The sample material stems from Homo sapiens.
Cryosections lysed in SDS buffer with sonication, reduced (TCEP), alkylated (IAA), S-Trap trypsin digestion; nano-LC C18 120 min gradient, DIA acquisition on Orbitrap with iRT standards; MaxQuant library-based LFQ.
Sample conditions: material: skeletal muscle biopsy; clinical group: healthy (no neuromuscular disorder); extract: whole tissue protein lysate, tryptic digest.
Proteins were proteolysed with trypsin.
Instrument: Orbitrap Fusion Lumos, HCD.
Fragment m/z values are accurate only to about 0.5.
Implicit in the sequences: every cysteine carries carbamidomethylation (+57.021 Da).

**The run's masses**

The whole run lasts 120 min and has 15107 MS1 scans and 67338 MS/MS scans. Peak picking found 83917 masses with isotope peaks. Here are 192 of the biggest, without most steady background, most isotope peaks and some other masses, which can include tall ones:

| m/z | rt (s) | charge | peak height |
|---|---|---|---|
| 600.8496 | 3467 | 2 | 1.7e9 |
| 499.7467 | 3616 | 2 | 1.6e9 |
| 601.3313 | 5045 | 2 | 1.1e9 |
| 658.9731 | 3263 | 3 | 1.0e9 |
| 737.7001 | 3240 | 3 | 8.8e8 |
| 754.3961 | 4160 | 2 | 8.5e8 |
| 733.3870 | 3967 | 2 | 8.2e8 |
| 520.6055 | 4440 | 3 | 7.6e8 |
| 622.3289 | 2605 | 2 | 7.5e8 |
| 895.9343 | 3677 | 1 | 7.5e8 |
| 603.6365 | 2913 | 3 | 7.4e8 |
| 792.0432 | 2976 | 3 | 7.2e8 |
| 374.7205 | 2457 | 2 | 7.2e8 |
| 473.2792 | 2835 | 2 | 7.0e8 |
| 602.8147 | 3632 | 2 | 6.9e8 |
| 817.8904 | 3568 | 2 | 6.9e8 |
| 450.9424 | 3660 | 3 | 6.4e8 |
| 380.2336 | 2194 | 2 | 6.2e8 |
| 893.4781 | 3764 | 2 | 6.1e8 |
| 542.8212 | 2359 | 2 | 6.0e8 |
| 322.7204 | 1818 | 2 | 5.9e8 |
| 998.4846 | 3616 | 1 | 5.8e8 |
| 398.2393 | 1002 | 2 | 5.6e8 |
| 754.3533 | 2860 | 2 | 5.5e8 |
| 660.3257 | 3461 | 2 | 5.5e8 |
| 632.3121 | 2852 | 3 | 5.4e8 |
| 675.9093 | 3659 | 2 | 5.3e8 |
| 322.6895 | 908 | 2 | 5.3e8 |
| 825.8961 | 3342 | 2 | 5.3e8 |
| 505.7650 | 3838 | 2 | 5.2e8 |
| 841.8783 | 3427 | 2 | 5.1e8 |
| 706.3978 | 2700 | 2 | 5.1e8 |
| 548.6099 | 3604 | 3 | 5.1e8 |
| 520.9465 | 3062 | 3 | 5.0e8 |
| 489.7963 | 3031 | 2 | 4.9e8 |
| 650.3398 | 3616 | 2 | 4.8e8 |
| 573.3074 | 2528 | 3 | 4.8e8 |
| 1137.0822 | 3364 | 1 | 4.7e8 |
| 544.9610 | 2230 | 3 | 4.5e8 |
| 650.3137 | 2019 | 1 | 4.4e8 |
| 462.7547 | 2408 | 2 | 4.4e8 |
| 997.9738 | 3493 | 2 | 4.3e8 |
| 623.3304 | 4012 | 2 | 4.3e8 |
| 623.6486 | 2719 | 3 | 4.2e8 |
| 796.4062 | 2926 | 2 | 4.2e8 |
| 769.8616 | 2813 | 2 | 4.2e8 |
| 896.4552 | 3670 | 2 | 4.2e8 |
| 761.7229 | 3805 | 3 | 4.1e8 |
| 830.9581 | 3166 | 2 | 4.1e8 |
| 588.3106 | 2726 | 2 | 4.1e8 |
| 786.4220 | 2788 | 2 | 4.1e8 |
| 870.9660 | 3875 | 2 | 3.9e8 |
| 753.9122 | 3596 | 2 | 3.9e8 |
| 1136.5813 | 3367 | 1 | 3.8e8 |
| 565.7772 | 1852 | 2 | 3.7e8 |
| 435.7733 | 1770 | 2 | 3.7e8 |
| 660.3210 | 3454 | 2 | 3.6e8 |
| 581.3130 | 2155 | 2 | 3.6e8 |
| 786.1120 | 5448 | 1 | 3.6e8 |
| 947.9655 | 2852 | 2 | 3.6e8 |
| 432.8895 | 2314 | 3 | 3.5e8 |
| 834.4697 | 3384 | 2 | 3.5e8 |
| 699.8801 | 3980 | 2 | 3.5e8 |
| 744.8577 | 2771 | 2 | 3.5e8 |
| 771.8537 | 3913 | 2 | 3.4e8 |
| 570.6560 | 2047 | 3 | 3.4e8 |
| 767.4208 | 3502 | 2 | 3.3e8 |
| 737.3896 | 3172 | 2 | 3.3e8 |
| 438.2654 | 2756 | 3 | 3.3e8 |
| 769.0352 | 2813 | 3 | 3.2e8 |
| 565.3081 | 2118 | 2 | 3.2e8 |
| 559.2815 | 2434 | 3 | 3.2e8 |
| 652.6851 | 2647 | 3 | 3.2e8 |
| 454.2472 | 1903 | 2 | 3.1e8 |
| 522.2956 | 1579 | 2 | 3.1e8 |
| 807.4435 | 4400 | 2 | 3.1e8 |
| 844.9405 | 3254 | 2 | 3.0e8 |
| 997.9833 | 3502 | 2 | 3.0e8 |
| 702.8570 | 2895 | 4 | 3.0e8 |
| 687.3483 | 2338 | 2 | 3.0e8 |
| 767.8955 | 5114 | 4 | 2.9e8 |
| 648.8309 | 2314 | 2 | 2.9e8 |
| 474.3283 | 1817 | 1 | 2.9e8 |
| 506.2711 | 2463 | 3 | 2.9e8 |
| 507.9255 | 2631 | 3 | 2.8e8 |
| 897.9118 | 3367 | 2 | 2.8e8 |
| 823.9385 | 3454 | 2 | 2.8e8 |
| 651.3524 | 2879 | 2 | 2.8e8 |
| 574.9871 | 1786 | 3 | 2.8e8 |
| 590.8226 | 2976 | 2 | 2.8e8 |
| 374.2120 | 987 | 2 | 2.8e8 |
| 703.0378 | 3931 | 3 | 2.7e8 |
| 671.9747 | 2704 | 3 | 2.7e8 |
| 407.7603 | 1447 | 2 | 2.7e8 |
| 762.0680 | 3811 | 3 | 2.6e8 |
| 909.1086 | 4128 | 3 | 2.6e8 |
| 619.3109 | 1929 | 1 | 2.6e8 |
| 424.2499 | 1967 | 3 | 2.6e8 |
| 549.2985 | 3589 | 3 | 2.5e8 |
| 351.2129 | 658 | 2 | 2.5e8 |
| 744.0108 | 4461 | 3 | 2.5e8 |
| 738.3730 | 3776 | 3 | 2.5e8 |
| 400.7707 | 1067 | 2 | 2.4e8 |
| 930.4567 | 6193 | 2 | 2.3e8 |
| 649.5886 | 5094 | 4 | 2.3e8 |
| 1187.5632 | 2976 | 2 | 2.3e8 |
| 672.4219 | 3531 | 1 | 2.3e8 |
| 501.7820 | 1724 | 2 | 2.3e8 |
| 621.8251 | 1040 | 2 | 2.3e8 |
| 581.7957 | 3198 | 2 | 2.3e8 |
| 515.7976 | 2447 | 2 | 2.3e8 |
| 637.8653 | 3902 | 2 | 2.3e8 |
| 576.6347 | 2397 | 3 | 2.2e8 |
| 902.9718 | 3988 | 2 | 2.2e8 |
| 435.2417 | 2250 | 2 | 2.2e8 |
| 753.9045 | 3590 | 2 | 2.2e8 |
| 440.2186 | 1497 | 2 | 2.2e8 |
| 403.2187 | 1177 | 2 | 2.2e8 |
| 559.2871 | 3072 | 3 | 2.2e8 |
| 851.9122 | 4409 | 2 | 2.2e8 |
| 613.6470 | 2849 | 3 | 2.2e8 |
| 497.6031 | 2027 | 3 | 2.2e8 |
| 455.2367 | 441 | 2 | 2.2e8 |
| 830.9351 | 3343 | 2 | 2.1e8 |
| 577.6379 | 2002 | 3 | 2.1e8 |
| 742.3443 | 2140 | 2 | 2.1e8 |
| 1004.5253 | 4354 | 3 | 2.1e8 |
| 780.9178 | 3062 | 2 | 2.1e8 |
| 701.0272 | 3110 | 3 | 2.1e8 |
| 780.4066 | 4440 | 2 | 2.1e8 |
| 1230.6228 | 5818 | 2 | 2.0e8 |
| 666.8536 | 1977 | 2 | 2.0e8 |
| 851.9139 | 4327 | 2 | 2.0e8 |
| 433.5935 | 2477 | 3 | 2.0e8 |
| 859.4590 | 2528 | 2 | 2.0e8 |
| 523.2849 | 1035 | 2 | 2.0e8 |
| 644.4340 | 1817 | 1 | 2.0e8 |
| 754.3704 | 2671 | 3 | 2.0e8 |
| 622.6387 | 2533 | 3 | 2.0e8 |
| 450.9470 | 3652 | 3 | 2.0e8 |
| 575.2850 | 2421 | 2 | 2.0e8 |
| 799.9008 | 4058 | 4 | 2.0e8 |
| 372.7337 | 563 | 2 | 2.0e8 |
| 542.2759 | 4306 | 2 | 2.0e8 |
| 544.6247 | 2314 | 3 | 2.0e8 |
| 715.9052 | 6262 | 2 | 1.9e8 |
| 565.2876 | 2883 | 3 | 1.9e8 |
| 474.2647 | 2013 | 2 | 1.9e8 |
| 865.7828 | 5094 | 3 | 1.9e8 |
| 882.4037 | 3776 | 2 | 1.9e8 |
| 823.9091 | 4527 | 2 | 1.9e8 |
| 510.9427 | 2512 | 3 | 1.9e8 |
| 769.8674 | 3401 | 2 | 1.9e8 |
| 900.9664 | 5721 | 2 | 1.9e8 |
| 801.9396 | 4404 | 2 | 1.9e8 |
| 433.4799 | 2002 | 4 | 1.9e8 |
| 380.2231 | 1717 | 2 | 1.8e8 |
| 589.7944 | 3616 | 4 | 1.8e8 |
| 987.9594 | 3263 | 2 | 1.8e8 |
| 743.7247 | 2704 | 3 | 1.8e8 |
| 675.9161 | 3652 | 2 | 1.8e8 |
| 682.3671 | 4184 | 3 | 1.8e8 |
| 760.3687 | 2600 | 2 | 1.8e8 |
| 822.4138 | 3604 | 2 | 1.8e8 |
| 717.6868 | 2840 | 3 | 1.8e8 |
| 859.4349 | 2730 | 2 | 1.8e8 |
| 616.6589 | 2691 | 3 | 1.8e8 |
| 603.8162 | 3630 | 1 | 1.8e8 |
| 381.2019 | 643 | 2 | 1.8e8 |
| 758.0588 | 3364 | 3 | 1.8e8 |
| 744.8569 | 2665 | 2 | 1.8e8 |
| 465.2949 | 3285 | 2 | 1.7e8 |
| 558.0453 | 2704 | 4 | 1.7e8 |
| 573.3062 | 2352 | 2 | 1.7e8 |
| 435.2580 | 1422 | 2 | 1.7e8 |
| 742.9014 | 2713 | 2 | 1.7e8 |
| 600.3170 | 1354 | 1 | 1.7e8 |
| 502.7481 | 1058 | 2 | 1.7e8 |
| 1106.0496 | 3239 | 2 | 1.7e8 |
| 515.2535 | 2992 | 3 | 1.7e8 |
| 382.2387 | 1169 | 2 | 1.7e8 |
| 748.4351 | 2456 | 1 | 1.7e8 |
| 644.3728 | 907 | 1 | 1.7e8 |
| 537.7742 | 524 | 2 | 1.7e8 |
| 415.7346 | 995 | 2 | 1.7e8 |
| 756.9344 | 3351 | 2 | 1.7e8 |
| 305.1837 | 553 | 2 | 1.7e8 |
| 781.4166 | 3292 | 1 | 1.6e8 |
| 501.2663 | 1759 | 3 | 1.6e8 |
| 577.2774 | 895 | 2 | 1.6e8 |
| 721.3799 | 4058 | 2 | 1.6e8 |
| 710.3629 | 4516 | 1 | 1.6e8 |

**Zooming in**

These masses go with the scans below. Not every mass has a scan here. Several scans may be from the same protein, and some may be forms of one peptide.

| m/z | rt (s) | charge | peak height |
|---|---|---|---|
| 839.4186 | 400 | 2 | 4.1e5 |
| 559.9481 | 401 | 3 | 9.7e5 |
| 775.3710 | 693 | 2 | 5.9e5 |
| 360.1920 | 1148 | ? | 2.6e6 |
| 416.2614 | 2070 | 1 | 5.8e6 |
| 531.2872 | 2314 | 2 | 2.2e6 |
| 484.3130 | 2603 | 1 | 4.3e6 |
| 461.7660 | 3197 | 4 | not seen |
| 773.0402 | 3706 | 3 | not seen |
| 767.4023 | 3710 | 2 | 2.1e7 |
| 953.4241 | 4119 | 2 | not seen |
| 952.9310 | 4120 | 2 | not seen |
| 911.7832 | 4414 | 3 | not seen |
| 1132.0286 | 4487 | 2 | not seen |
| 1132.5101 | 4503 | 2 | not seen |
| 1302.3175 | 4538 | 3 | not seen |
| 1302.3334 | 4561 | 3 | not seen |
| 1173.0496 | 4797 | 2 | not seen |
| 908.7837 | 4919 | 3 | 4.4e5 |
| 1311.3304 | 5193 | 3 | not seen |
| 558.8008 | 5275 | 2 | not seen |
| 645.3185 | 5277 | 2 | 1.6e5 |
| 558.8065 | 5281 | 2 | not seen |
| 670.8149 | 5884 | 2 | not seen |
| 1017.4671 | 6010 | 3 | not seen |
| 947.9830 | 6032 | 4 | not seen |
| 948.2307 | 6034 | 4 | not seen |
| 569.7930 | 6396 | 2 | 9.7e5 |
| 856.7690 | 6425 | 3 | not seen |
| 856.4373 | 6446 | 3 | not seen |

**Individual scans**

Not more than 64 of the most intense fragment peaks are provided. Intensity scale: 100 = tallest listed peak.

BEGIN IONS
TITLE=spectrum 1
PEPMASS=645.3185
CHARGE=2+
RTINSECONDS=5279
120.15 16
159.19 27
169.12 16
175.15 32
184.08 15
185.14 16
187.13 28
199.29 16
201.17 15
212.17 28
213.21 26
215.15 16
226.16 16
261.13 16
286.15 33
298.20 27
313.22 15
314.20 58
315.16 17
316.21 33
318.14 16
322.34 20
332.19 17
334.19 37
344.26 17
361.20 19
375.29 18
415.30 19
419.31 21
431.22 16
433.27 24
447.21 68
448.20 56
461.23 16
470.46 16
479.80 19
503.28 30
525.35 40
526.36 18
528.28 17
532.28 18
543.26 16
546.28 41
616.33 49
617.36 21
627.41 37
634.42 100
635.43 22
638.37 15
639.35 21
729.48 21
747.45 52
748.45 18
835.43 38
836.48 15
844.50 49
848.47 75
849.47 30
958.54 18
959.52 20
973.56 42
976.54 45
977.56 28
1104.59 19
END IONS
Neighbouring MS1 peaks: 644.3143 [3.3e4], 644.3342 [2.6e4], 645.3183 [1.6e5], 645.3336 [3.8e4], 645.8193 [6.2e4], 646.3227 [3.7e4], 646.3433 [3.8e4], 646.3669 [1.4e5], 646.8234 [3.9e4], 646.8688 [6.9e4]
Call: (fo)-WVQTLWSGER 0.90
From: Myomesin-1 (MYOM1, P52179)
Marked peaks: 175.15 y1, 361.20 y3, 634.42 y5, 747.45 y6, 848.47 y7, 976.54 y8, 215.15 b1, 314.20 b2, 543.26 b4, 431.22 y4-NH3, 959.52 y8-NH3, 525.35 b4-H2O, 638.37 b5-H2O, 639.35 b5-NH3, 187.13 a1, 286.15 a2, 958.54 y8-H2O or a8, 159.19 immonium W, 635.43 y5 isotope, 748.45 y6 isotope, 849.47 y7 isotope, 977.56 y8 isotope

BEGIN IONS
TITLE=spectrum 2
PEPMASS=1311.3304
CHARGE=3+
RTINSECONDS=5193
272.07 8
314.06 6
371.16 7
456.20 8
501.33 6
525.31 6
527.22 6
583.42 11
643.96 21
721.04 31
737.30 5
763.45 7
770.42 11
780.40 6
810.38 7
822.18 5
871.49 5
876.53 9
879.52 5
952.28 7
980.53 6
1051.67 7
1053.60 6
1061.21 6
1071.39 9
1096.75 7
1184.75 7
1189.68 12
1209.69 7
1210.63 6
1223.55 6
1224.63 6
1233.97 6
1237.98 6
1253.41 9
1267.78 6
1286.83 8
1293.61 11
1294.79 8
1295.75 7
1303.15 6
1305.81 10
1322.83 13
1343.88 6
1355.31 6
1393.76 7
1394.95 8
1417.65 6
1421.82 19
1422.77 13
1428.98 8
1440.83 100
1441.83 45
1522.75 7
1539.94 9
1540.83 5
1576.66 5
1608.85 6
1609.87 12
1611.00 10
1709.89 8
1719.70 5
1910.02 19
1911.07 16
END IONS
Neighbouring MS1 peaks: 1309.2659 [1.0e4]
Call: (fo)-SRPSAPWTGQIIVTEEEPSEGIVPGPPTDLSVTEATR 0.50; S(fo)RPSAPWTGQIIVTEEEPSEGIVPGPPTDLSVTEATR 0.25; SRPS(fo)APWTGQIIVTEEEPSEGIVPGPPTDLSVTEATR 0.05
The site of the modification is ambiguous.
From: Myomesin-1 (MYOM1, P52179), if the peptide is right
Marked peaks (best match): 763.45 y7, 876.53 y8, 1189.68 y11, 1286.83 y12, 643.96 y12++, 1343.88 y13, 1440.83 y14, 721.04 y14++, 1539.94 y15, 770.42 y15++, 1709.89 y17, 272.07 b2, 527.22 b5, 810.38 b7, 1209.69 b11, 1322.83 b12, 1421.82 b13, 1910.02 b17, 456.20 b4 or b8++, 1210.63 b11 isotope, 1441.83 y14 isotope, 1540.83 y15 isotope, 1911.07 b17 isotope

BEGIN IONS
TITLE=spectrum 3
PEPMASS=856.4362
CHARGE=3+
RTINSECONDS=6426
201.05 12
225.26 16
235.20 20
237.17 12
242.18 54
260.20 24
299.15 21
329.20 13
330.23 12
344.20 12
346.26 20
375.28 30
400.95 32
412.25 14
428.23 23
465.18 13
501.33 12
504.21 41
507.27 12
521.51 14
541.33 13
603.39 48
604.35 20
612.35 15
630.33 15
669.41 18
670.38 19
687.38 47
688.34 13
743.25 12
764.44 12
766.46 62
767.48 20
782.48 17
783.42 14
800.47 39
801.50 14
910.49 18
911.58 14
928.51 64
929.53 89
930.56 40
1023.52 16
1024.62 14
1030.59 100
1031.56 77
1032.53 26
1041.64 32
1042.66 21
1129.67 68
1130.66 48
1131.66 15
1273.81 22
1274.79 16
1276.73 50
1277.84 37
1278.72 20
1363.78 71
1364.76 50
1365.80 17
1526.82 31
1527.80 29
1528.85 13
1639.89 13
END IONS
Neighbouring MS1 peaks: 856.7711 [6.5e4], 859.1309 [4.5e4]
Call: IQSTAEGIQLYSFVTYYVEDLK 0.99
From: Myomesin-1 (MYOM1, P52179)
Marked peaks: 260.20 y2, 375.28 y3, 504.21 y4, 603.39 y5, 766.46 y6, 929.53 y7, 1030.59 y8, 1129.67 y9, 1276.73 y10, 1363.78 y11, 1526.82 y12, 1639.89 y13, 242.18 b2, 329.20 b3, 501.33 b5, 630.33 b6, 687.38 b7, 344.20 b7++, 800.47 b8, 400.95 b8++, 928.51 b9, 1041.64 b10, 521.51 b10++, 225.26 b2-NH3, 412.25 b4-H2O, 612.35 b6-H2O, 669.41 b7-H2O, 670.38 b7-NH3, 782.48 b8-H2O, 910.49 b9-H2O, 1023.52 b10-H2O or b18-H2O++, 604.35 y5 isotope, 688.34 b7 isotope, 767.48 y6 isotope, 801.50 b8 isotope, 930.56 y7 isotope, 1031.56 y8 isotope, 1042.66 b10 isotope, 1130.66 y9 isotope, 1277.84 y10 isotope, 1364.76 y11 isotope, 1527.80 y12 isotope

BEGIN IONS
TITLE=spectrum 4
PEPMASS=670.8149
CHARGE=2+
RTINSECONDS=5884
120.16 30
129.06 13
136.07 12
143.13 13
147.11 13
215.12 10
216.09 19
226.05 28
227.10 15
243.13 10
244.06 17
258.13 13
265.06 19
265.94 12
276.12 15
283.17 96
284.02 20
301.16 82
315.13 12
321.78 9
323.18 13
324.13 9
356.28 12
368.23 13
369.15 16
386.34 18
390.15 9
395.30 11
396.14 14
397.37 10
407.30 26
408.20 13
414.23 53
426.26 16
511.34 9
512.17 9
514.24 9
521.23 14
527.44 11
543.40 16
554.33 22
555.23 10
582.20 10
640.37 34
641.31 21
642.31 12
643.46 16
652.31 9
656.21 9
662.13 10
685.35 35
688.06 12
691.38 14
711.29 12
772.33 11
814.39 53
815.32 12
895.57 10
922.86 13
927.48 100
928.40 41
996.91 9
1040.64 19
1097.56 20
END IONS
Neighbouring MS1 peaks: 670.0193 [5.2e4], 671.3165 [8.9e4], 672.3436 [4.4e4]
Call: (fo)-NTGIIEMFMEK 0.80
From: Myomesin-1 (MYOM1, P52179), if the peptide is right
Marked peaks: 147.11 y1, 276.12 y2, 407.30 y3, 554.33 y4, 685.35 y5, 814.39 y6, 927.48 y7, 1040.64 y8, 1097.56 y9, 143.13 b1, 244.06 b2, 301.16 b3, 414.23 b4, 527.44 b5, 129.06 y1-H2O, 226.05 b2-H2O, 283.17 b3-H2O, 396.14 b4-H2O, 216.09 a2, 386.34 a4, 662.13 precursor-H2O++, 120.16 immonium F, 555.23 y4 isotope, 815.32 y6 isotope, 928.40 y7 isotope

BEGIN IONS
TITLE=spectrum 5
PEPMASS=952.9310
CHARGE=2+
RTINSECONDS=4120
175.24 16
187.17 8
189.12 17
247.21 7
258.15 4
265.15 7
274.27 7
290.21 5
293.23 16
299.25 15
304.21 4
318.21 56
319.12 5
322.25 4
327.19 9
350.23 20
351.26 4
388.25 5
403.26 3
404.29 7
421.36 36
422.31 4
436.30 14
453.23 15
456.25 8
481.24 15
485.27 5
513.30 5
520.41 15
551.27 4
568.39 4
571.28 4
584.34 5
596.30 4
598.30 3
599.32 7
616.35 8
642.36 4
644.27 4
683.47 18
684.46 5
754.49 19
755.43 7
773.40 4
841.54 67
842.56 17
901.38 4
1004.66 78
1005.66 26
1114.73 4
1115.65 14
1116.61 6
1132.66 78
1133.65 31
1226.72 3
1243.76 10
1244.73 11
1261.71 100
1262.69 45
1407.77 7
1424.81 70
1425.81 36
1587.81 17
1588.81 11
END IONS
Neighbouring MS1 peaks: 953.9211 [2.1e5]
Call: MGEYYEQYSAYVFVR 0.99
From: Myomesin-1 (MYOM1, P52179)
Marked peaks: 175.24 y1, 274.27 y2, 421.36 y3, 520.41 y4, 683.47 y5, 754.49 y6, 841.54 y7, 1004.66 y8, 1132.66 y9, 1261.71 y10, 1424.81 y11, 1587.81 y12, 189.12 b2, 318.21 b3, 481.24 b4, 644.27 b5, 773.40 b6, 901.38 b7, 403.26 y3-H2O, 404.29 y3-NH3, 1114.73 y9-H2O, 1115.65 y9-NH3, 1243.76 y10-H2O, 1244.73 y10-NH3, 1407.77 y11-NH3, 290.21 a3, 453.23 a4, 616.35 a5, 422.31 y3 isotope, 684.46 y5 isotope, 842.56 y7 isotope, 1005.66 y8 isotope, 1116.61 y9-NH3 isotope, 1133.65 y9 isotope, 1262.69 y10 isotope, 1425.81 y11 isotope, 1588.81 y12 isotope

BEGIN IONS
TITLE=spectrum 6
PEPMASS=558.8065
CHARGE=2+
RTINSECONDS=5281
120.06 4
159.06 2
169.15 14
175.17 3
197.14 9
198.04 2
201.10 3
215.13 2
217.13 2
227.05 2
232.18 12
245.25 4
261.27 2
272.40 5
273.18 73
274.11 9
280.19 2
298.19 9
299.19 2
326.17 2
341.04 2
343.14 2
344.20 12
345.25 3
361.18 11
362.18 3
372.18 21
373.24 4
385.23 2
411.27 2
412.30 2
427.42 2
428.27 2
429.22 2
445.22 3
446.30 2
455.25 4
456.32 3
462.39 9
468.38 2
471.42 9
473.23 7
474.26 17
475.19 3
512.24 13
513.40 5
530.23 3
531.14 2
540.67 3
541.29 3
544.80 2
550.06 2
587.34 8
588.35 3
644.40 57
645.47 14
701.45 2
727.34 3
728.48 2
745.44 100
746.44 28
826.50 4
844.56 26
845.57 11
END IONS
Call: (fo)-FPVTGLIEGR 0.85
From: Myomesin-1 (MYOM1, P52179)
Marked peaks: 175.17 y1, 232.18 y2, 361.18 y3, 474.26 y4, 587.34 y5, 644.40 y6, 745.44 y7, 844.56 y8, 471.42 y9++, 273.18 b2, 372.18 b3, 473.23 b4, 530.23 b5, 215.13 y2-NH3, 727.34 y7-H2O, 826.50 y8-H2O, 462.39 y9-H2O++, 455.25 b4-H2O, 512.24 b5-H2O, 245.25 a2, 445.22 a4, 344.20 a3 or y3-NH3, 120.06 immonium F, 362.18 y3 isotope, 475.19 y4 isotope, 513.40 b5-H2O isotope, 588.35 y5 isotope, 645.47 y6 isotope, 746.44 y7 isotope, 845.57 y8 isotope

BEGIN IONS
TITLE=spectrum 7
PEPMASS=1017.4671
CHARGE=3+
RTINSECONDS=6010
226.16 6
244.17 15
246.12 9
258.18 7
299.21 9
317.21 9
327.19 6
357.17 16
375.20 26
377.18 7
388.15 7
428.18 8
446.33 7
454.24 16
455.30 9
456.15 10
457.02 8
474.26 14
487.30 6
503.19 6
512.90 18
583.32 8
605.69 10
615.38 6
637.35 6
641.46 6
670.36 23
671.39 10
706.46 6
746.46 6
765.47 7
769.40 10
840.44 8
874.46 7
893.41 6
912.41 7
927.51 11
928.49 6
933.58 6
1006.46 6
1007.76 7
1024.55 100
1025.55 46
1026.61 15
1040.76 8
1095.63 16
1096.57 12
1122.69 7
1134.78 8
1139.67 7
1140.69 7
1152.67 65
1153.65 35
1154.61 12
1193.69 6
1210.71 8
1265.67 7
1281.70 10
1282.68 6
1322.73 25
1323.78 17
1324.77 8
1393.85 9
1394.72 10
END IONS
Call: ENMVYQFQVAAMNMAGLGAPSAVSECFK 0.99
From: Myomesin-1 (MYOM1, P52179)
Marked peaks: 454.24 y3, 583.32 y4, 670.36 y5, 769.40 y6, 840.44 y7, 927.51 y8, 1024.55 y9, 512.90 y9++, 1095.63 y10, 1152.67 y11, 1265.67 y12, 1322.73 y13, 1393.85 y14, 244.17 b2, 375.20 b3, 474.26 b4, 637.35 b5, 765.47 b6, 912.41 b7, 1139.67 b9, 1210.71 b10, 1281.70 b11, 893.41 b16++, 1134.78 y22-H2O++, 226.16 b2-H2O, 357.17 b3-H2O, 1193.69 b10-NH3, 1394.72 b12-H2O, 446.33 a4, 671.39 y5 isotope, 928.49 y8 isotope, 1025.55 y9 isotope, 1096.57 y10 isotope, 1153.65 y11 isotope, 1282.68 b11 isotope, 1323.78 y13 isotope

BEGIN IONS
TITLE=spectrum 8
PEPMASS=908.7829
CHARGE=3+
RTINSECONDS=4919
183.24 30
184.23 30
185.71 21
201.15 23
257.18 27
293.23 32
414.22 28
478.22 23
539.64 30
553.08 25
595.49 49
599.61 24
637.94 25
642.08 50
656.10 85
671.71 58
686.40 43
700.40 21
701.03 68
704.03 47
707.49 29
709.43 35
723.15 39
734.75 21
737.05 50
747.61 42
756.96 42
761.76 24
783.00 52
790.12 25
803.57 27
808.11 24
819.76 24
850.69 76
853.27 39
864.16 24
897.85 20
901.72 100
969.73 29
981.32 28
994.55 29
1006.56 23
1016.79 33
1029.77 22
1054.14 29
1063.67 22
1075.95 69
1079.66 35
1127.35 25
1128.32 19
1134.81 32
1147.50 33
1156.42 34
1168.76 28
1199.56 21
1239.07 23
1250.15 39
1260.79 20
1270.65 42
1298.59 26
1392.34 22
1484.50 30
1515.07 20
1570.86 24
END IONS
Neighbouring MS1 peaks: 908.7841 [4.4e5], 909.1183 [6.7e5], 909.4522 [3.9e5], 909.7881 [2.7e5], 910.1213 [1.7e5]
Call: none found

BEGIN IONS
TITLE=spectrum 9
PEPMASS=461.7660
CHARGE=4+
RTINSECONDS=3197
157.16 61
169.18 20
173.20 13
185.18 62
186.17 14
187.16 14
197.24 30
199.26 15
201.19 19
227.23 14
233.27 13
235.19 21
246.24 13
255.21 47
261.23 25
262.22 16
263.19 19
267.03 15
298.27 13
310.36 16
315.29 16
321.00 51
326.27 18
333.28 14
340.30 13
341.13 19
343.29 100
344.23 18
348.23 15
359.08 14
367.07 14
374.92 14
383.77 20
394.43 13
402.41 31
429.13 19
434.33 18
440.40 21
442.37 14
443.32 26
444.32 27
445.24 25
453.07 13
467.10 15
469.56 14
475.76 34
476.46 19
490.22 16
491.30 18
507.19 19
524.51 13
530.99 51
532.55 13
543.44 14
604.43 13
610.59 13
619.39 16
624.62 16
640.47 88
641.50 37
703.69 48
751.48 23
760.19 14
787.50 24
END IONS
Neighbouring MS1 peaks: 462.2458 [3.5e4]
Call: (fo)-LLALSHEHKFPTVPVK 0.45; LLALS(fo)HEHKFPTVPVK 0.05
The site of the modification is ambiguous.
From: Myomesin-1 (MYOM1, P52179), if the peptide is right
Marked peaks (best match): 246.24 y2, 343.29 y3, 442.37 y4, 543.44 y5, 640.47 y6, 321.00 y6++, 787.50 y7, 703.69 y12++, 760.19 y13++, 530.99 y14+++, 255.21 b2, 326.27 b3, 402.41 b10+++, 227.23 a2, 298.27 a3, 641.50 y6 isotope

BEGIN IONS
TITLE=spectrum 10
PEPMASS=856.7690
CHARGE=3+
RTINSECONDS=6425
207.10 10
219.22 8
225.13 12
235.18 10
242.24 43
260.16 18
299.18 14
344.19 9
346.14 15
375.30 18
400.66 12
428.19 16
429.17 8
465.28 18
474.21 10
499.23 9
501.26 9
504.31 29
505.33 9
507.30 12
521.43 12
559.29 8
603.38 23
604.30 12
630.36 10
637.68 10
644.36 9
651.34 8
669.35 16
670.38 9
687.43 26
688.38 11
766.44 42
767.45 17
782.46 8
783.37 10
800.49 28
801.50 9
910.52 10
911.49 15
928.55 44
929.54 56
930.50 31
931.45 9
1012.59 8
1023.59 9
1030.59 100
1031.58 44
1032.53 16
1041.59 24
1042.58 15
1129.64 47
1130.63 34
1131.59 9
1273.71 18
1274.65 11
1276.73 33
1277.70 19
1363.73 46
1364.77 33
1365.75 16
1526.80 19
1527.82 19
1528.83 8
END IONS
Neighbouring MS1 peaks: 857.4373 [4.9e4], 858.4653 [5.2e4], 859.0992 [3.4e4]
Call: IQSTAEGIQLYSFVTYYVEDLK via the M+1 peak 0.90
From: Myomesin-1 (MYOM1, P52179)
Marked peaks: 260.16 y2, 375.30 y3, 504.31 y4, 603.38 y5, 766.44 y6, 929.54 y7, 1030.59 y8, 1129.64 y9, 1276.73 y10, 1363.73 y11, 1526.80 y12, 242.24 b2, 501.26 b5, 630.36 b6, 687.43 b7, 800.49 b8, 928.55 b9, 1041.59 b10, 1012.59 y8-H2O, 225.13 b2-NH3, 669.35 b7-H2O, 782.46 b8-H2O, 783.37 b8-NH3, 910.52 b9-H2O, 1273.71 b12-H2O, 911.49 b9-NH3 or y7-H2O, 1023.59 b10-H2O or b18-H2O++, 505.33 y4 isotope, 604.30 y5 isotope, 688.38 b7 isotope, 767.45 y6 isotope, 801.50 b8 isotope, 930.50 y7 isotope, 1031.58 y8 isotope, 1042.58 b10 isotope, 1130.63 y9 isotope, 1274.65 b12-H2O isotope, 1277.70 y10 isotope, 1364.77 y11 isotope, 1527.82 y12 isotope

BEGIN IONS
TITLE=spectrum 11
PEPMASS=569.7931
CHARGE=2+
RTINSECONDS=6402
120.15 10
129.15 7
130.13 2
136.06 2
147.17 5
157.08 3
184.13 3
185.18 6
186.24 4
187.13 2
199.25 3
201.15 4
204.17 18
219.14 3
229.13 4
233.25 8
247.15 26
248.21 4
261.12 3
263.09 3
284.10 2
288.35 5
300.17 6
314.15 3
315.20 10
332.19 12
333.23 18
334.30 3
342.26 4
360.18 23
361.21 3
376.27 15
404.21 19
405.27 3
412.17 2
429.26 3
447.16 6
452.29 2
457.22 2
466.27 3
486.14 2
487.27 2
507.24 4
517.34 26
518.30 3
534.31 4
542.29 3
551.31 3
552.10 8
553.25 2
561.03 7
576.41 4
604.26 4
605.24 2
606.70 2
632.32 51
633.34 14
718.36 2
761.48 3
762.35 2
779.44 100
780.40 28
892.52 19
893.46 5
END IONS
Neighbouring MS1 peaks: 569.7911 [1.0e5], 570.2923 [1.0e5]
Call: (fo)-FALFDLAEGK 0.80
From: Myomesin-1 (MYOM1, P52179), if the peptide is right
Marked peaks: 147.17 y1, 204.17 y2, 333.23 y3, 404.21 y4, 517.34 y5, 632.32 y6, 779.44 y7, 892.52 y8, 247.15 b2, 360.18 b3, 507.24 b4, 129.15 y1-H2O, 315.20 y3-H2O, 761.48 y7-H2O, 229.13 b2-H2O, 342.26 b3-H2O, 604.26 b5-H2O, 718.36 b6-NH3, 219.14 a2, 332.19 a3, 120.15 immonium F, 361.21 b3 isotope, 405.27 y4 isotope, 518.30 y5 isotope, 633.34 y6 isotope, 780.40 y7 isotope, 893.46 y8 isotope

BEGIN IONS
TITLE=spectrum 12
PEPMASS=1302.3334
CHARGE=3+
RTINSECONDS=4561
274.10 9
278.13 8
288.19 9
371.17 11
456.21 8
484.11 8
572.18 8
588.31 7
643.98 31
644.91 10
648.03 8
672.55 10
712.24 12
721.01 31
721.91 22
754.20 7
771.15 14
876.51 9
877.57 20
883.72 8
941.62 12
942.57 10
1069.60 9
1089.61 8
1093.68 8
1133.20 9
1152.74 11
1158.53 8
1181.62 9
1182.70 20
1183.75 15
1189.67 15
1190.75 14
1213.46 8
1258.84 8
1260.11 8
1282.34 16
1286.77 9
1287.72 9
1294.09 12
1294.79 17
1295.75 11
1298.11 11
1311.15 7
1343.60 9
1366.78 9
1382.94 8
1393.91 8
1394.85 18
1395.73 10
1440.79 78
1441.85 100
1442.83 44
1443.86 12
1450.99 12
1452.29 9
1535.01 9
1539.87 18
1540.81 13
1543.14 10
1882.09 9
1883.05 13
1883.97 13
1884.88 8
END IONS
Call: SRPSAPWTGQ(deam)IIVTEEEPSEGIVPGPPTDLSVTEATR 0.20; SRPSAPWTGQIIVTEEEPSEGIVPGPPTDLSVTEATR via the M+1 peak 0.15
From: Myomesin-1 (MYOM1, P52179), if the peptide is right
Marked peaks (best match): 876.51 y8, 1189.67 y11, 1286.77 y12, 643.98 y12++, 672.55 y13++, 1440.79 y14, 721.01 y14++, 1539.87 y15, 1069.60 b10, 1182.70 b11, 1394.85 b13, 877.57 b16++, 1883.05 b17, 1089.61 b20-H2O++, 1366.78 a13, 1287.72 y12 isotope, 1395.73 b13 isotope, 1540.81 y15 isotope, 1883.97 b17 isotope

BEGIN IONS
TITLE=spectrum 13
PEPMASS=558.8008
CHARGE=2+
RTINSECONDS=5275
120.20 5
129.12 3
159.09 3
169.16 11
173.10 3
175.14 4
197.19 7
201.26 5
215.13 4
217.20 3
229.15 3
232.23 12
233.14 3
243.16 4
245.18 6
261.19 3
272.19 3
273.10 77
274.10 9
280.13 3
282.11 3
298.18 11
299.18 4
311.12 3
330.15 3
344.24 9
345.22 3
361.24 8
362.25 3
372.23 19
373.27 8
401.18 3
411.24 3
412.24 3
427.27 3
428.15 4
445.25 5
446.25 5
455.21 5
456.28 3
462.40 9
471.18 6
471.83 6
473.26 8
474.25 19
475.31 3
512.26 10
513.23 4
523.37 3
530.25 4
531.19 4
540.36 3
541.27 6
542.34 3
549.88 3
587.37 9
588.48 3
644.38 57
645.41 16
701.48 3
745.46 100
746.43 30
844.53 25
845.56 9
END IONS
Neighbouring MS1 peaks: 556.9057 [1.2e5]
The same precursor as scan 6 and at about the same time. Shared peaks include that scan's y1, y2, y3, y4, y5, y6, y7 and y8.
Call: (fo)-FPVTGLIEGR 0.85
From: Myomesin-1 (MYOM1, P52179)
Marked peaks: 175.14 y1, 232.23 y2, 361.24 y3, 474.25 y4, 587.37 y5, 644.38 y6, 745.46 y7, 844.53 y8, 273.10 b2, 372.23 b3, 473.26 b4, 530.25 b5, 215.13 y2-NH3, 462.40 y9-H2O++, 455.21 b4-H2O, 512.26 b5-H2O, 245.18 a2, 344.24 a3, 445.25 a4, 120.20 immonium F, 362.25 y3 isotope, 475.31 y4 isotope, 513.23 b5-H2O isotope, 588.48 y5 isotope, 645.41 y6 isotope, 746.43 y7 isotope, 845.56 y8 isotope

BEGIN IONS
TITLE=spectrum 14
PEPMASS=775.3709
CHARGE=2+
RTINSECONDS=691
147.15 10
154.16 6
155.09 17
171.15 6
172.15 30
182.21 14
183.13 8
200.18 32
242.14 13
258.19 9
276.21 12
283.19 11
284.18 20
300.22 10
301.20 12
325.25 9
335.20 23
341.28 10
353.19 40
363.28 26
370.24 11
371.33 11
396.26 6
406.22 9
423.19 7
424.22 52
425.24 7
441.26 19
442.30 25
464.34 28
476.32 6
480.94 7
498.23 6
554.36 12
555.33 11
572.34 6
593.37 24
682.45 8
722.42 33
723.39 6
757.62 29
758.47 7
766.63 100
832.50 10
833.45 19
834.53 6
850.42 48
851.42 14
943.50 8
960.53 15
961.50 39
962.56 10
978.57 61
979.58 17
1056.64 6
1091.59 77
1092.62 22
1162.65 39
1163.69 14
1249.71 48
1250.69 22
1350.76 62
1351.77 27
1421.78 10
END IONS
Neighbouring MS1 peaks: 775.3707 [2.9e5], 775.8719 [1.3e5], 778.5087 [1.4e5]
Call: QATSALQQEETSEK 0.99
From: Myomesin-1 (MYOM1, P52179)
Marked peaks: 147.15 y1, 276.21 y2, 363.28 y3, 464.34 y4, 593.37 y5, 722.42 y6, 850.42 y7, 978.57 y8, 1091.59 y9, 1162.65 y10, 1249.71 y11, 1350.76 y12, 1421.78 y13, 200.18 b2, 301.20 b3, 572.34 b6, 258.19 y2-H2O, 832.50 y7-H2O, 833.45 y7-NH3, 960.53 y8-H2O, 961.50 y8-NH3, 480.94 y8-H2O++, 182.21 b2-H2O, 283.19 b3-H2O, 284.18 b3-NH3, 370.24 b4-H2O, 441.26 b5-H2O, 442.30 b5-NH3, 554.36 b6-H2O, 682.45 b7-H2O, 172.15 a2, 766.63 precursor-H2O++, 723.39 y6 isotope, 834.53 y7-NH3 isotope, 851.42 y7 isotope, 962.56 y8-NH3 isotope, 979.58 y8 isotope, 1092.62 y9 isotope, 1163.69 y10 isotope, 1250.69 y11 isotope, 1351.77 y12 isotope

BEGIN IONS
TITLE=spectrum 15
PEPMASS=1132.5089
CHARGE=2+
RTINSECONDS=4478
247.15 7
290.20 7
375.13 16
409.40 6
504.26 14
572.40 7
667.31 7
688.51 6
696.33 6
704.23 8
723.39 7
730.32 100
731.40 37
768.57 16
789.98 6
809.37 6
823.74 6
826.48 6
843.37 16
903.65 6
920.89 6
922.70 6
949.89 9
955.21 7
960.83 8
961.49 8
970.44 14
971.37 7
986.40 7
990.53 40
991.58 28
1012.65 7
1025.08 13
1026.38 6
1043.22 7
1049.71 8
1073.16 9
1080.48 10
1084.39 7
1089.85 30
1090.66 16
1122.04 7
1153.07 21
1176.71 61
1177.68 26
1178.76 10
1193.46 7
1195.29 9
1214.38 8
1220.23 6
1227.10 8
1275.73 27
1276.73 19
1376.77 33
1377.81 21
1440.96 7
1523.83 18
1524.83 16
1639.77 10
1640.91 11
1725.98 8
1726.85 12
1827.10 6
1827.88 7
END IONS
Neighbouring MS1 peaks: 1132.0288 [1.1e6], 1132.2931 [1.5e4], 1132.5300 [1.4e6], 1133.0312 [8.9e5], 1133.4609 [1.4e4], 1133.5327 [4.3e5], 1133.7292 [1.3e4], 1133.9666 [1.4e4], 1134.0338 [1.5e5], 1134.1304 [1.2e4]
Call: YGSETSDFTVSVFIPEEEAR via the M+1 peak 0.30
From: Myomesin-1 (MYOM1, P52179), if the peptide is right
Marked peaks: 375.13 y3, 504.26 y4, 730.32 y6, 843.37 y7, 990.53 y8, 1089.85 y9, 1176.71 y10, 1275.73 y11, 1376.77 y12, 1523.83 y13, 1725.98 y15, 826.48 y7-NH3, 290.20 b3-H2O, 723.39 b7-NH3, 970.44 b9-H2O, 731.40 y6 isotope, 991.58 y8 isotope, 1090.66 y9 isotope, 1177.68 y10 isotope, 1276.73 y11 isotope, 1377.81 y12 isotope, 1524.83 y13 isotope

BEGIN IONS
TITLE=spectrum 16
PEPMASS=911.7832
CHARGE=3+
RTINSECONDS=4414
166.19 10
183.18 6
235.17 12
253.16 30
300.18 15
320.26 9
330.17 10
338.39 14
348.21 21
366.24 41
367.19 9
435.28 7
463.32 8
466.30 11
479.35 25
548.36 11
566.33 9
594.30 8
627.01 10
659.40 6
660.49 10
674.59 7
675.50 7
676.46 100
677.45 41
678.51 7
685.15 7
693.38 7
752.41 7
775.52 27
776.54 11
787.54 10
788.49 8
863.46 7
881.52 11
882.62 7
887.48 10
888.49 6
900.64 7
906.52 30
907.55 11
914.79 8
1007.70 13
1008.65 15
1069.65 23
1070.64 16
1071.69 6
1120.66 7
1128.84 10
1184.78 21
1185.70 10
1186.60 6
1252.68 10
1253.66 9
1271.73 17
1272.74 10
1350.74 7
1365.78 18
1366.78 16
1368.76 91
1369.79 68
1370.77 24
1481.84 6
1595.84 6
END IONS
Call: (fo)-HSLLSGEEKENLPSDYMVPIFSGR 0.85
From: Myomesin-1 (MYOM1, P52179)
Marked peaks: 466.30 y4, 676.46 y6, 775.52 y7, 906.52 y8, 1069.65 y9, 1271.73 y11, 1368.76 y12, 685.15 y12++, 1481.84 y13, 1595.84 y14, 166.19 b1, 253.16 b2, 366.24 b3, 479.35 b4, 566.33 b5, 752.41 b7, 881.52 b8, 1252.68 b11, 627.01 b11++, 1365.78 b12, 914.79 b16++, 659.40 y6-NH3, 1350.74 y12-H2O, 235.17 b2-H2O, 348.21 b3-H2O, 548.36 b5-H2O, 1120.66 b10-H2O, 674.59 b12-H2O++, 1184.78 y21++ or y10, 367.19 b3 isotope, 677.45 y6 isotope, 776.54 y7 isotope, 882.62 b8 isotope, 907.55 y8 isotope, 1070.64 y9 isotope, 1272.74 y11 isotope, 1366.78 b12 isotope, 1369.79 y12 isotope

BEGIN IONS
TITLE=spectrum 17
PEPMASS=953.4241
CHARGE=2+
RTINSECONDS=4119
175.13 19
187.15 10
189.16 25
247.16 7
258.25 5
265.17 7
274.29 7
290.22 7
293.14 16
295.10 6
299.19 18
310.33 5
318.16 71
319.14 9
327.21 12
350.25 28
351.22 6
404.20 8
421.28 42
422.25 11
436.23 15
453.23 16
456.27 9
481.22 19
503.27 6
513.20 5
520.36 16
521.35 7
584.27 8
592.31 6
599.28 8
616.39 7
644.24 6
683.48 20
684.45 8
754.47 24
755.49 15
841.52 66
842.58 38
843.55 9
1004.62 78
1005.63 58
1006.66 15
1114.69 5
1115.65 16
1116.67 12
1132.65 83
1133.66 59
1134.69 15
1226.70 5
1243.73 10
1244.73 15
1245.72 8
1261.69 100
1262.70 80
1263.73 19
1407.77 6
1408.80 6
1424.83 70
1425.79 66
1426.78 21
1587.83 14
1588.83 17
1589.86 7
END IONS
Call: MGEYYEQYSAYVFVR via the M+1 peak 0.65; MGEYYEQ(deam)YSAYVFVR 0.25
Deamidation and a 13C precursor both add about 1 Da.
From: Myomesin-1 (MYOM1, P52179)
Marked peaks (best match): 175.13 y1, 274.29 y2, 421.28 y3, 520.36 y4, 683.48 y5, 754.47 y6, 841.52 y7, 1004.62 y8, 1132.65 y9, 1261.69 y10, 1424.83 y11, 1587.83 y12, 189.16 b2, 318.16 b3, 481.22 b4, 644.24 b5, 404.20 y3-NH3, 1114.69 y9-H2O, 1115.65 y9-NH3, 1243.73 y10-H2O, 1244.73 y10-NH3, 1407.77 y11-NH3, 290.22 a3, 453.23 a4, 616.39 a5, 422.25 y3 isotope, 521.35 y4 isotope, 684.45 y5 isotope, 842.58 y7 isotope, 1005.63 y8 isotope, 1116.67 y9-NH3 isotope, 1133.66 y9 isotope, 1245.72 y10-NH3 isotope, 1262.70 y10 isotope, 1408.80 y11-NH3 isotope, 1425.79 y11 isotope, 1588.83 y12 isotope

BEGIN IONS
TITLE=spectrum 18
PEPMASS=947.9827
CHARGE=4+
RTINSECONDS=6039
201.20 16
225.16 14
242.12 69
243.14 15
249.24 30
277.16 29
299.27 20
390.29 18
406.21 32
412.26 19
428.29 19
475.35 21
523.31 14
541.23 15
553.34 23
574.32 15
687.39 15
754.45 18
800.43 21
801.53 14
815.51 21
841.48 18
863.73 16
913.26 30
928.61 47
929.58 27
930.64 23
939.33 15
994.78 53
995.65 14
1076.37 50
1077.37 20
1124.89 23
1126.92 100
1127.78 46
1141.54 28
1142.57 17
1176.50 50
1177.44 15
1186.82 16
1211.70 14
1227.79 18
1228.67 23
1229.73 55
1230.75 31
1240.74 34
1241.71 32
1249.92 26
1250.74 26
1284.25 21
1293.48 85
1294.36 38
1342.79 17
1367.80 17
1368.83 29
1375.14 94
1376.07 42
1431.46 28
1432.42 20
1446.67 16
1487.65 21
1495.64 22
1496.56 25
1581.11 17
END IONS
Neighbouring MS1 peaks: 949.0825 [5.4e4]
Compared with scan 3, the neutral mass is about 1221.61 Da heavier. Recurring here: that scan's b2, b7, b8 and b9.
Call: IQSTAEGIQLYSFVTYYVEDLKVNWSHNGSAIR 0.99
From: Myomesin-1 (MYOM1, P52179)
Marked peaks: 754.45 y7, 841.48 y8, 1141.54 y10, 1240.74 y11, 1368.83 y12, 863.73 y15++, 913.26 y16++, 994.78 y17++, 1076.37 y18++, 1126.92 y19++, 1176.50 y20++, 1249.92 y21++, 1293.48 y22++, 1375.14 y23++, 1431.46 y24++, 1495.64 y25++, 242.12 b2, 687.39 b7, 800.43 b8, 928.61 b9, 428.29 y4-H2O, 1284.25 y22-H2O++, 225.16 b2-NH3, 929.58 b9 isotope, 1142.57 y10 isotope, 1241.71 y11 isotope

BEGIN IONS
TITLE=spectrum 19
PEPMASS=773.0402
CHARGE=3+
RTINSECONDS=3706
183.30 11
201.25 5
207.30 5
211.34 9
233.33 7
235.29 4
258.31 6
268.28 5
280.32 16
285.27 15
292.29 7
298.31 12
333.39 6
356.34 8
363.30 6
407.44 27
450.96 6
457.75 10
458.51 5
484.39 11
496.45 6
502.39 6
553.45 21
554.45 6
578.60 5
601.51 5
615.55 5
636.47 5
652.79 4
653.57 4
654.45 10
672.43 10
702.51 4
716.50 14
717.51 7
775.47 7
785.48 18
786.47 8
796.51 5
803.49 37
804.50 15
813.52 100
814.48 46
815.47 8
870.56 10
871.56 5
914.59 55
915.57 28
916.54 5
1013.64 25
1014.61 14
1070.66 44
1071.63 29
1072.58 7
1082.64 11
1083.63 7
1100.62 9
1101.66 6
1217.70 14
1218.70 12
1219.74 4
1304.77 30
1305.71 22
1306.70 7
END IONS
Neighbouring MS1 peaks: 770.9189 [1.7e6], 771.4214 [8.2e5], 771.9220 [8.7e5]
Call: FHAGASTMPLSFGVTPYGYASR 0.99
From: Myomesin-1 (MYOM1, P52179)
Marked peaks: 333.39 y3, 496.45 y4, 553.45 y5, 716.50 y6, 813.52 y7, 407.44 y7++, 914.59 y8, 1070.66 y10, 1217.70 y11, 285.27 b2, 356.34 b3, 207.30 b4++, 484.39 b5, 672.43 b7, 803.49 b8, 450.96 b9++, 1100.62 b11, 702.51 b14++, 796.51 y7-NH3, 654.45 b7-H2O, 785.48 b8-H2O, 1082.64 b11-H2O, 615.55 b12-H2O++, 775.47 a8, 1013.64 y9 or b10, 1304.77 y12 or b13, 554.45 y5 isotope, 717.51 y6 isotope, 786.47 b8-H2O isotope, 804.50 b8 isotope, 814.48 y7 isotope, 915.57 y8 isotope, 1071.63 y10 isotope, 1083.63 b11-H2O isotope, 1101.66 b11 isotope, 1218.70 y11 isotope

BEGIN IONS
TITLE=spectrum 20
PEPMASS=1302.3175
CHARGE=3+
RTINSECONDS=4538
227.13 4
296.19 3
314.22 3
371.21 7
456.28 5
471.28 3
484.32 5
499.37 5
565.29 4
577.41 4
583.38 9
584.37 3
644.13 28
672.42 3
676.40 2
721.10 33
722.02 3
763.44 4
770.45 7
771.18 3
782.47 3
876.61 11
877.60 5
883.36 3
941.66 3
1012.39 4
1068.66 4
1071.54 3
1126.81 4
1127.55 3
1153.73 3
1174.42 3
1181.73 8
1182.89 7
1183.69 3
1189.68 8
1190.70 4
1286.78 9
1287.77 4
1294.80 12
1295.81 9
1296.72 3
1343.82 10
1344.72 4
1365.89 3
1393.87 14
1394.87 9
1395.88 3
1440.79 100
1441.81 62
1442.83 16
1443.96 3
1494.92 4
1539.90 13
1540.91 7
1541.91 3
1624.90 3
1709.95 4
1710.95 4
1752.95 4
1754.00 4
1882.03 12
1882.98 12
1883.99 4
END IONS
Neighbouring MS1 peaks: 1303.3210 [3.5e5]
Call: SRPSAPWTGQIIVTEEEPSEGIVPGPPTDLSVTEATR via the M+1 peak 0.50; SRPSAPWTGQ(deam)IIVTEEEPSEGIVPGPPTDLSVTEATR 0.05
Deamidation and a 13C precursor both add about 1 Da.
From: Myomesin-1 (MYOM1, P52179), if the peptide is right
Marked peaks (best match): 577.41 y5, 676.40 y6, 763.44 y7, 876.61 y8, 1189.68 y11, 1286.78 y12, 644.13 y12++, 1343.82 y13, 672.42 y13++, 1440.79 y14, 721.10 y14++, 1539.90 y15, 770.45 y15++, 1709.95 y17, 1012.39 y20++, 499.37 b5, 782.47 b7, 1068.66 b10, 1181.73 b11, 1294.80 b12, 1393.87 b13, 1494.92 b14, 1752.95 b16, 1882.03 b17, 941.66 b17++, 1126.81 b21++, 227.13 b2-NH3, 1153.73 a11, 1365.89 a13, 877.60 y8 isotope, 1182.89 b11 isotope, 1190.70 y11 isotope, 1287.77 y12 isotope, 1295.81 b12 isotope, 1344.72 y13 isotope, 1394.87 b13 isotope, 1441.81 y14 isotope, 1540.91 y15 isotope, 1710.95 y17 isotope, 1754.00 b16 isotope, 1882.98 b17 isotope

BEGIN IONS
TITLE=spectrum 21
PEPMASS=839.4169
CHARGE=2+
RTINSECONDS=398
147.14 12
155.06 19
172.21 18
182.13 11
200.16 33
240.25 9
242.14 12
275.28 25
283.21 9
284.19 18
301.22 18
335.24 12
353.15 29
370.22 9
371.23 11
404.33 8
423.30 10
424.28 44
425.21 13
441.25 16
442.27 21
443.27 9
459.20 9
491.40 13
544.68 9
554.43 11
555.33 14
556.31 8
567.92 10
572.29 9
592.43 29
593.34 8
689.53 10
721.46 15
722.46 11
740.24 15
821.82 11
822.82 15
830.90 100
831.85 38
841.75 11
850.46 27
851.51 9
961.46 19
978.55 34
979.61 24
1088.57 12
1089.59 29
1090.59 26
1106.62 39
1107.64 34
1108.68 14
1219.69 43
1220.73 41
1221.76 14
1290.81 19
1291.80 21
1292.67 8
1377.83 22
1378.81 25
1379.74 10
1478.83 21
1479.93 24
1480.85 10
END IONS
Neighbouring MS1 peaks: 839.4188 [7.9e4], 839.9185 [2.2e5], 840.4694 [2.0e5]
Against scan 14, this peptide measures about 128.09 Da heavier. The peaks in common include scan 14's b2, b3, b6 and y1. Shifted by that mass: scan 14's y2 to 404.33 (y3 here), y3 to 491.40 (y4 here), y4 to 592.43 (y5 here), y5 to 721.46 (y6 here), y6 to 850.46 (y7 here).
Call: QATSALQQEETSEKK 0.99
From: Myomesin-1 (MYOM1, P52179)
Marked peaks: 147.14 y1, 275.28 y2, 404.33 y3, 491.40 y4, 592.43 y5, 721.46 y6, 850.46 y7, 978.55 y8, 1106.62 y9, 1219.69 y10, 1290.81 y11, 1377.83 y12, 689.53 y12++, 1478.83 y13, 740.24 y13++, 200.16 b2, 301.22 b3, 459.20 b5, 572.29 b6, 1088.57 y9-H2O, 1089.59 y9-NH3, 182.13 b2-H2O, 283.21 b3-H2O, 284.19 b3-NH3, 370.22 b4-H2O, 371.23 b4-NH3, 441.25 b5-H2O, 442.27 b5-NH3, 554.43 b6-H2O, 555.33 b6-NH3, 172.21 a2, 830.90 precursor-H2O++, 593.34 y5 isotope, 851.51 y7 isotope, 979.61 y8 isotope, 1107.64 y9 isotope, 1220.73 y10 isotope

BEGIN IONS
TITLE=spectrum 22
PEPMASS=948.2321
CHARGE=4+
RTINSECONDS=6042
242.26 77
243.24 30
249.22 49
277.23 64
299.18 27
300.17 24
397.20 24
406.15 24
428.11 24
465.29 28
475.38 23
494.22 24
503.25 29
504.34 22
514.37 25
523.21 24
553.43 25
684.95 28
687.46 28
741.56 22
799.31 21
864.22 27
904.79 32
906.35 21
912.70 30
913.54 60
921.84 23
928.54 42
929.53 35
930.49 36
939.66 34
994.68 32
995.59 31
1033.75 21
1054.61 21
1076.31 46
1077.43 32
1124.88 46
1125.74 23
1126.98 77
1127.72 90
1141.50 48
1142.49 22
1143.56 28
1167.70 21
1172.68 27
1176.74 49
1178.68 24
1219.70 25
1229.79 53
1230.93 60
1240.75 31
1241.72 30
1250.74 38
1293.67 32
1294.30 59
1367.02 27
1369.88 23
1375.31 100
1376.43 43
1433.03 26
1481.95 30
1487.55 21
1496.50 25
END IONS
Relative to scan 18, this peptide measures about 1.00 Da heavier. Shared peaks include scan 18's b9, y15++, y16++, y18++, y19++, y20++, y22++ and y23++.
Call: IQSTAEGIQLYSFVTYYVEDLKVNWSHN(deam)GSAIR 0.55; IQSTAEGIQLYSFVTYYVEDLKVN(deam)WSHNGSAIR 0.15
The site of the modification is ambiguous.
From: Myomesin-1 (MYOM1, P52179), if the peptide is right
Marked peaks (best match): 503.25 y5, 1369.88 y12, 864.22 y15++, 913.54 y16++, 1076.31 y18++, 1126.98 y19++, 1176.74 y20++, 1293.67 y22++, 1375.31 y23++, 242.26 b2, 687.46 b7, 928.54 b9, 428.11 y4-H2O, 1167.70 y20-H2O++

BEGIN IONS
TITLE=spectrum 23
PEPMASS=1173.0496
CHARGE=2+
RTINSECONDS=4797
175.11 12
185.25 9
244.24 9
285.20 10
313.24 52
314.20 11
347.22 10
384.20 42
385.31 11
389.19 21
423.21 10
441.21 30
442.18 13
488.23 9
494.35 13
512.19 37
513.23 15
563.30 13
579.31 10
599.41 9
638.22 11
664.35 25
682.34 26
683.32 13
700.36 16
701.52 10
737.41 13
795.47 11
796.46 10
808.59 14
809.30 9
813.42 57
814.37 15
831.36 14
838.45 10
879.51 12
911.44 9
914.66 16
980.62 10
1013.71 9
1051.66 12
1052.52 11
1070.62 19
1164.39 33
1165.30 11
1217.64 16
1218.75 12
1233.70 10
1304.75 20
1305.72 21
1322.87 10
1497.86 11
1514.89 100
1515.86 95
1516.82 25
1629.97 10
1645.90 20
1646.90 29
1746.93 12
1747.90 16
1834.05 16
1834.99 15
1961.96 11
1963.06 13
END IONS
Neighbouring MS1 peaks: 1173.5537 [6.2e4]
Compared with scan 19, the neutral mass is about 27.99 Da heavier. Recurring here: that scan's y8, y10 and y11. Shifted by that mass: that scan's b2 to 313.24, b3 to 384.20, b5 to 512.19, b7 to 700.36, b8 to 831.36.
Call: (fo)-FHAGASTMPLSFGVTPYGYASR 0.90
From: Myomesin-1 (MYOM1, P52179)
Marked peaks: 175.11 y1, 914.66 y8, 1070.62 y10, 1217.64 y11, 1304.75 y12, 1514.89 y14, 1645.90 y15, 1746.93 y16, 1834.05 y17, 1961.96 y19, 313.24 b2, 384.20 b3, 441.21 b4, 512.19 b5, 599.41 b6, 700.36 b7, 831.36 b8, 1629.97 b16, 244.24 y2-H2O, 795.47 y7-H2O, 1497.86 y14-NH3, 423.21 b4-H2O, 494.35 b5-H2O, 682.34 b7-H2O, 911.44 b9-NH3, 285.20 a2, 813.42 y7 or b8-H2O, 1013.71 y9 or a10, 1164.39 precursor-H2O++, 385.31 b3 isotope, 513.23 b5 isotope, 683.32 b7-H2O isotope, 1218.75 y11 isotope, 1515.86 y14 isotope, 1834.99 y17 isotope, 1963.06 y19 isotope

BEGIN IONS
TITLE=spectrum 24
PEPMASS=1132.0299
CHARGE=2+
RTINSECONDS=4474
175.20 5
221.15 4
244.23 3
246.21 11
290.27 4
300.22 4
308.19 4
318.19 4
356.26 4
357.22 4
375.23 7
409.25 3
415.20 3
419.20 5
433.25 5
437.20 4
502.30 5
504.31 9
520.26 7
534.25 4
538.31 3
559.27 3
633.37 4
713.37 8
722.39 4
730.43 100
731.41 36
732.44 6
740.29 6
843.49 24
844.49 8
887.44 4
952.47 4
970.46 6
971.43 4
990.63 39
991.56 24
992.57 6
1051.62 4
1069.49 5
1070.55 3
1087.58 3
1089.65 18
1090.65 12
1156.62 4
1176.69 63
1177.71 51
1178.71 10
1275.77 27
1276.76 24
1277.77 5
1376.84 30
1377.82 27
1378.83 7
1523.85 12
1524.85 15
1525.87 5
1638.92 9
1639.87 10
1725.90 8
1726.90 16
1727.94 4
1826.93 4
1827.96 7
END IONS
Call: YGSETSDFTVSVFIPEEEAR 0.99
From: Myomesin-1 (MYOM1, P52179)
Marked peaks: 175.20 y1, 246.21 y2, 375.23 y3, 504.31 y4, 633.37 y5, 730.43 y6, 843.49 y7, 990.63 y8, 1089.65 y9, 1176.69 y10, 1275.77 y11, 1376.84 y12, 1523.85 y13, 1638.92 y14, 1725.90 y15, 1826.93 y16, 221.15 b2, 308.19 b3, 437.20 b4, 538.31 b5, 740.29 b7, 887.44 b8, 1087.58 b10, 713.37 y6-NH3, 290.27 b3-H2O, 419.20 b4-H2O, 520.26 b5-H2O, 722.39 b7-H2O, 970.46 b9-H2O, 1069.49 b10-H2O, 1156.62 b11-H2O, 409.25 a4, 731.41 y6 isotope, 844.49 y7 isotope, 991.56 y8 isotope, 1090.65 y9 isotope, 1177.71 y10 isotope, 1276.76 y11 isotope, 1377.82 y12 isotope, 1639.87 y14 isotope

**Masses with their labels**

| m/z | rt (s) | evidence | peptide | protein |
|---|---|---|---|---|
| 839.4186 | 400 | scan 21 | QATSALQQEETSEKK | MYOM1 |
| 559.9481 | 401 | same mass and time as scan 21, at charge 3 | QATSALQQEETSEKK | MYOM1 |
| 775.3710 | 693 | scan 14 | QATSALQQEETSEK | MYOM1 |
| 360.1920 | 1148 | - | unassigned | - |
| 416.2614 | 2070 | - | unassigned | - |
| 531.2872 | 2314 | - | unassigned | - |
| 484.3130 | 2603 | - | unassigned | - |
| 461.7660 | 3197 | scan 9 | (fo)-LLALSHEHKFPTVPVK (only a guess) | MYOM1, if the peptide is right |
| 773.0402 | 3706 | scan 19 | FHAGASTMPLSFGVTPYGYASR | MYOM1 |
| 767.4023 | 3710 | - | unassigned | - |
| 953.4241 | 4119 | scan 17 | MGEYYEQYSAYVFVR via the M+1 peak (uncertain) | MYOM1 |
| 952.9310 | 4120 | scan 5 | MGEYYEQYSAYVFVR | MYOM1 |
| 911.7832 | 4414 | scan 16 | (fo)-HSLLSGEEKENLPSDYMVPIFSGR | MYOM1 |
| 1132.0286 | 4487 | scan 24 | YGSETSDFTVSVFIPEEEAR | MYOM1 |
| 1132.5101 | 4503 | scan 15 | YGSETSDFTVSVFIPEEEAR via the M+1 peak (only a guess) | MYOM1, if the peptide is right |
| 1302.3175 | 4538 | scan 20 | SRPSAPWTGQIIVTEEEPSEGIVPGPPTDLSVTEATR via the M+1 peak (uncertain) | MYOM1, if the peptide is right |
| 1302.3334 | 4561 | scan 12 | SRPSAPWTGQ(deam)IIVTEEEPSEGIVPGPPTDLSVTEATR (only a guess) | MYOM1, if the peptide is right |
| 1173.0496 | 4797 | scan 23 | (fo)-FHAGASTMPLSFGVTPYGYASR | MYOM1 |
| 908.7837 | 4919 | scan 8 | unassigned | - |
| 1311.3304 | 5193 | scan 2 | (fo)-SRPSAPWTGQIIVTEEEPSEGIVPGPPTDLSVTEATR (uncertain) | MYOM1, if the peptide is right |
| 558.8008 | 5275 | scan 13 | (fo)-FPVTGLIEGR | MYOM1 |
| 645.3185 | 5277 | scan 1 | (fo)-WVQTLWSGER | MYOM1 |
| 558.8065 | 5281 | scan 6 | (fo)-FPVTGLIEGR | MYOM1 |
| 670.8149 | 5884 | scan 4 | (fo)-NTGIIEMFMEK (uncertain) | MYOM1, if the peptide is right |
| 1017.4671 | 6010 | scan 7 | ENMVYQFQVAAMNMAGLGAPSAVSECFK | MYOM1 |
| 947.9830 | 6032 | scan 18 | IQSTAEGIQLYSFVTYYVEDLKVNWSHNGSAIR | MYOM1 |
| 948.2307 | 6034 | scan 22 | IQSTAEGIQLYSFVTYYVEDLKVNWSHN(deam)GSAIR (uncertain) | MYOM1, if the peptide is right |
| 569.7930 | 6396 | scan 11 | (fo)-FALFDLAEGK (uncertain) | MYOM1, if the peptide is right |
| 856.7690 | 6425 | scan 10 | IQSTAEGIQLYSFVTYYVEDLK via the M+1 peak | MYOM1 |
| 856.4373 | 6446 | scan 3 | IQSTAEGIQLYSFVTYYVEDLK | MYOM1 |

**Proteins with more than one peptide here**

- Scans 1, 3, 5, 6, 7, 10, 13, 14, 16, 17, 18, 19, 21, 23 and 24: 11 peptides of Myomesin-1 (MYOM1, P52179). These scans cover residues 121-144, 225-239, 381-402, 455-464, 486-500, 569-578, 1003-1030, 1468-1500 and 1652-1671 of its 1685 residues. Scans 2, 4, 9, 11, 12, 15, 20 and 22 may belong here too.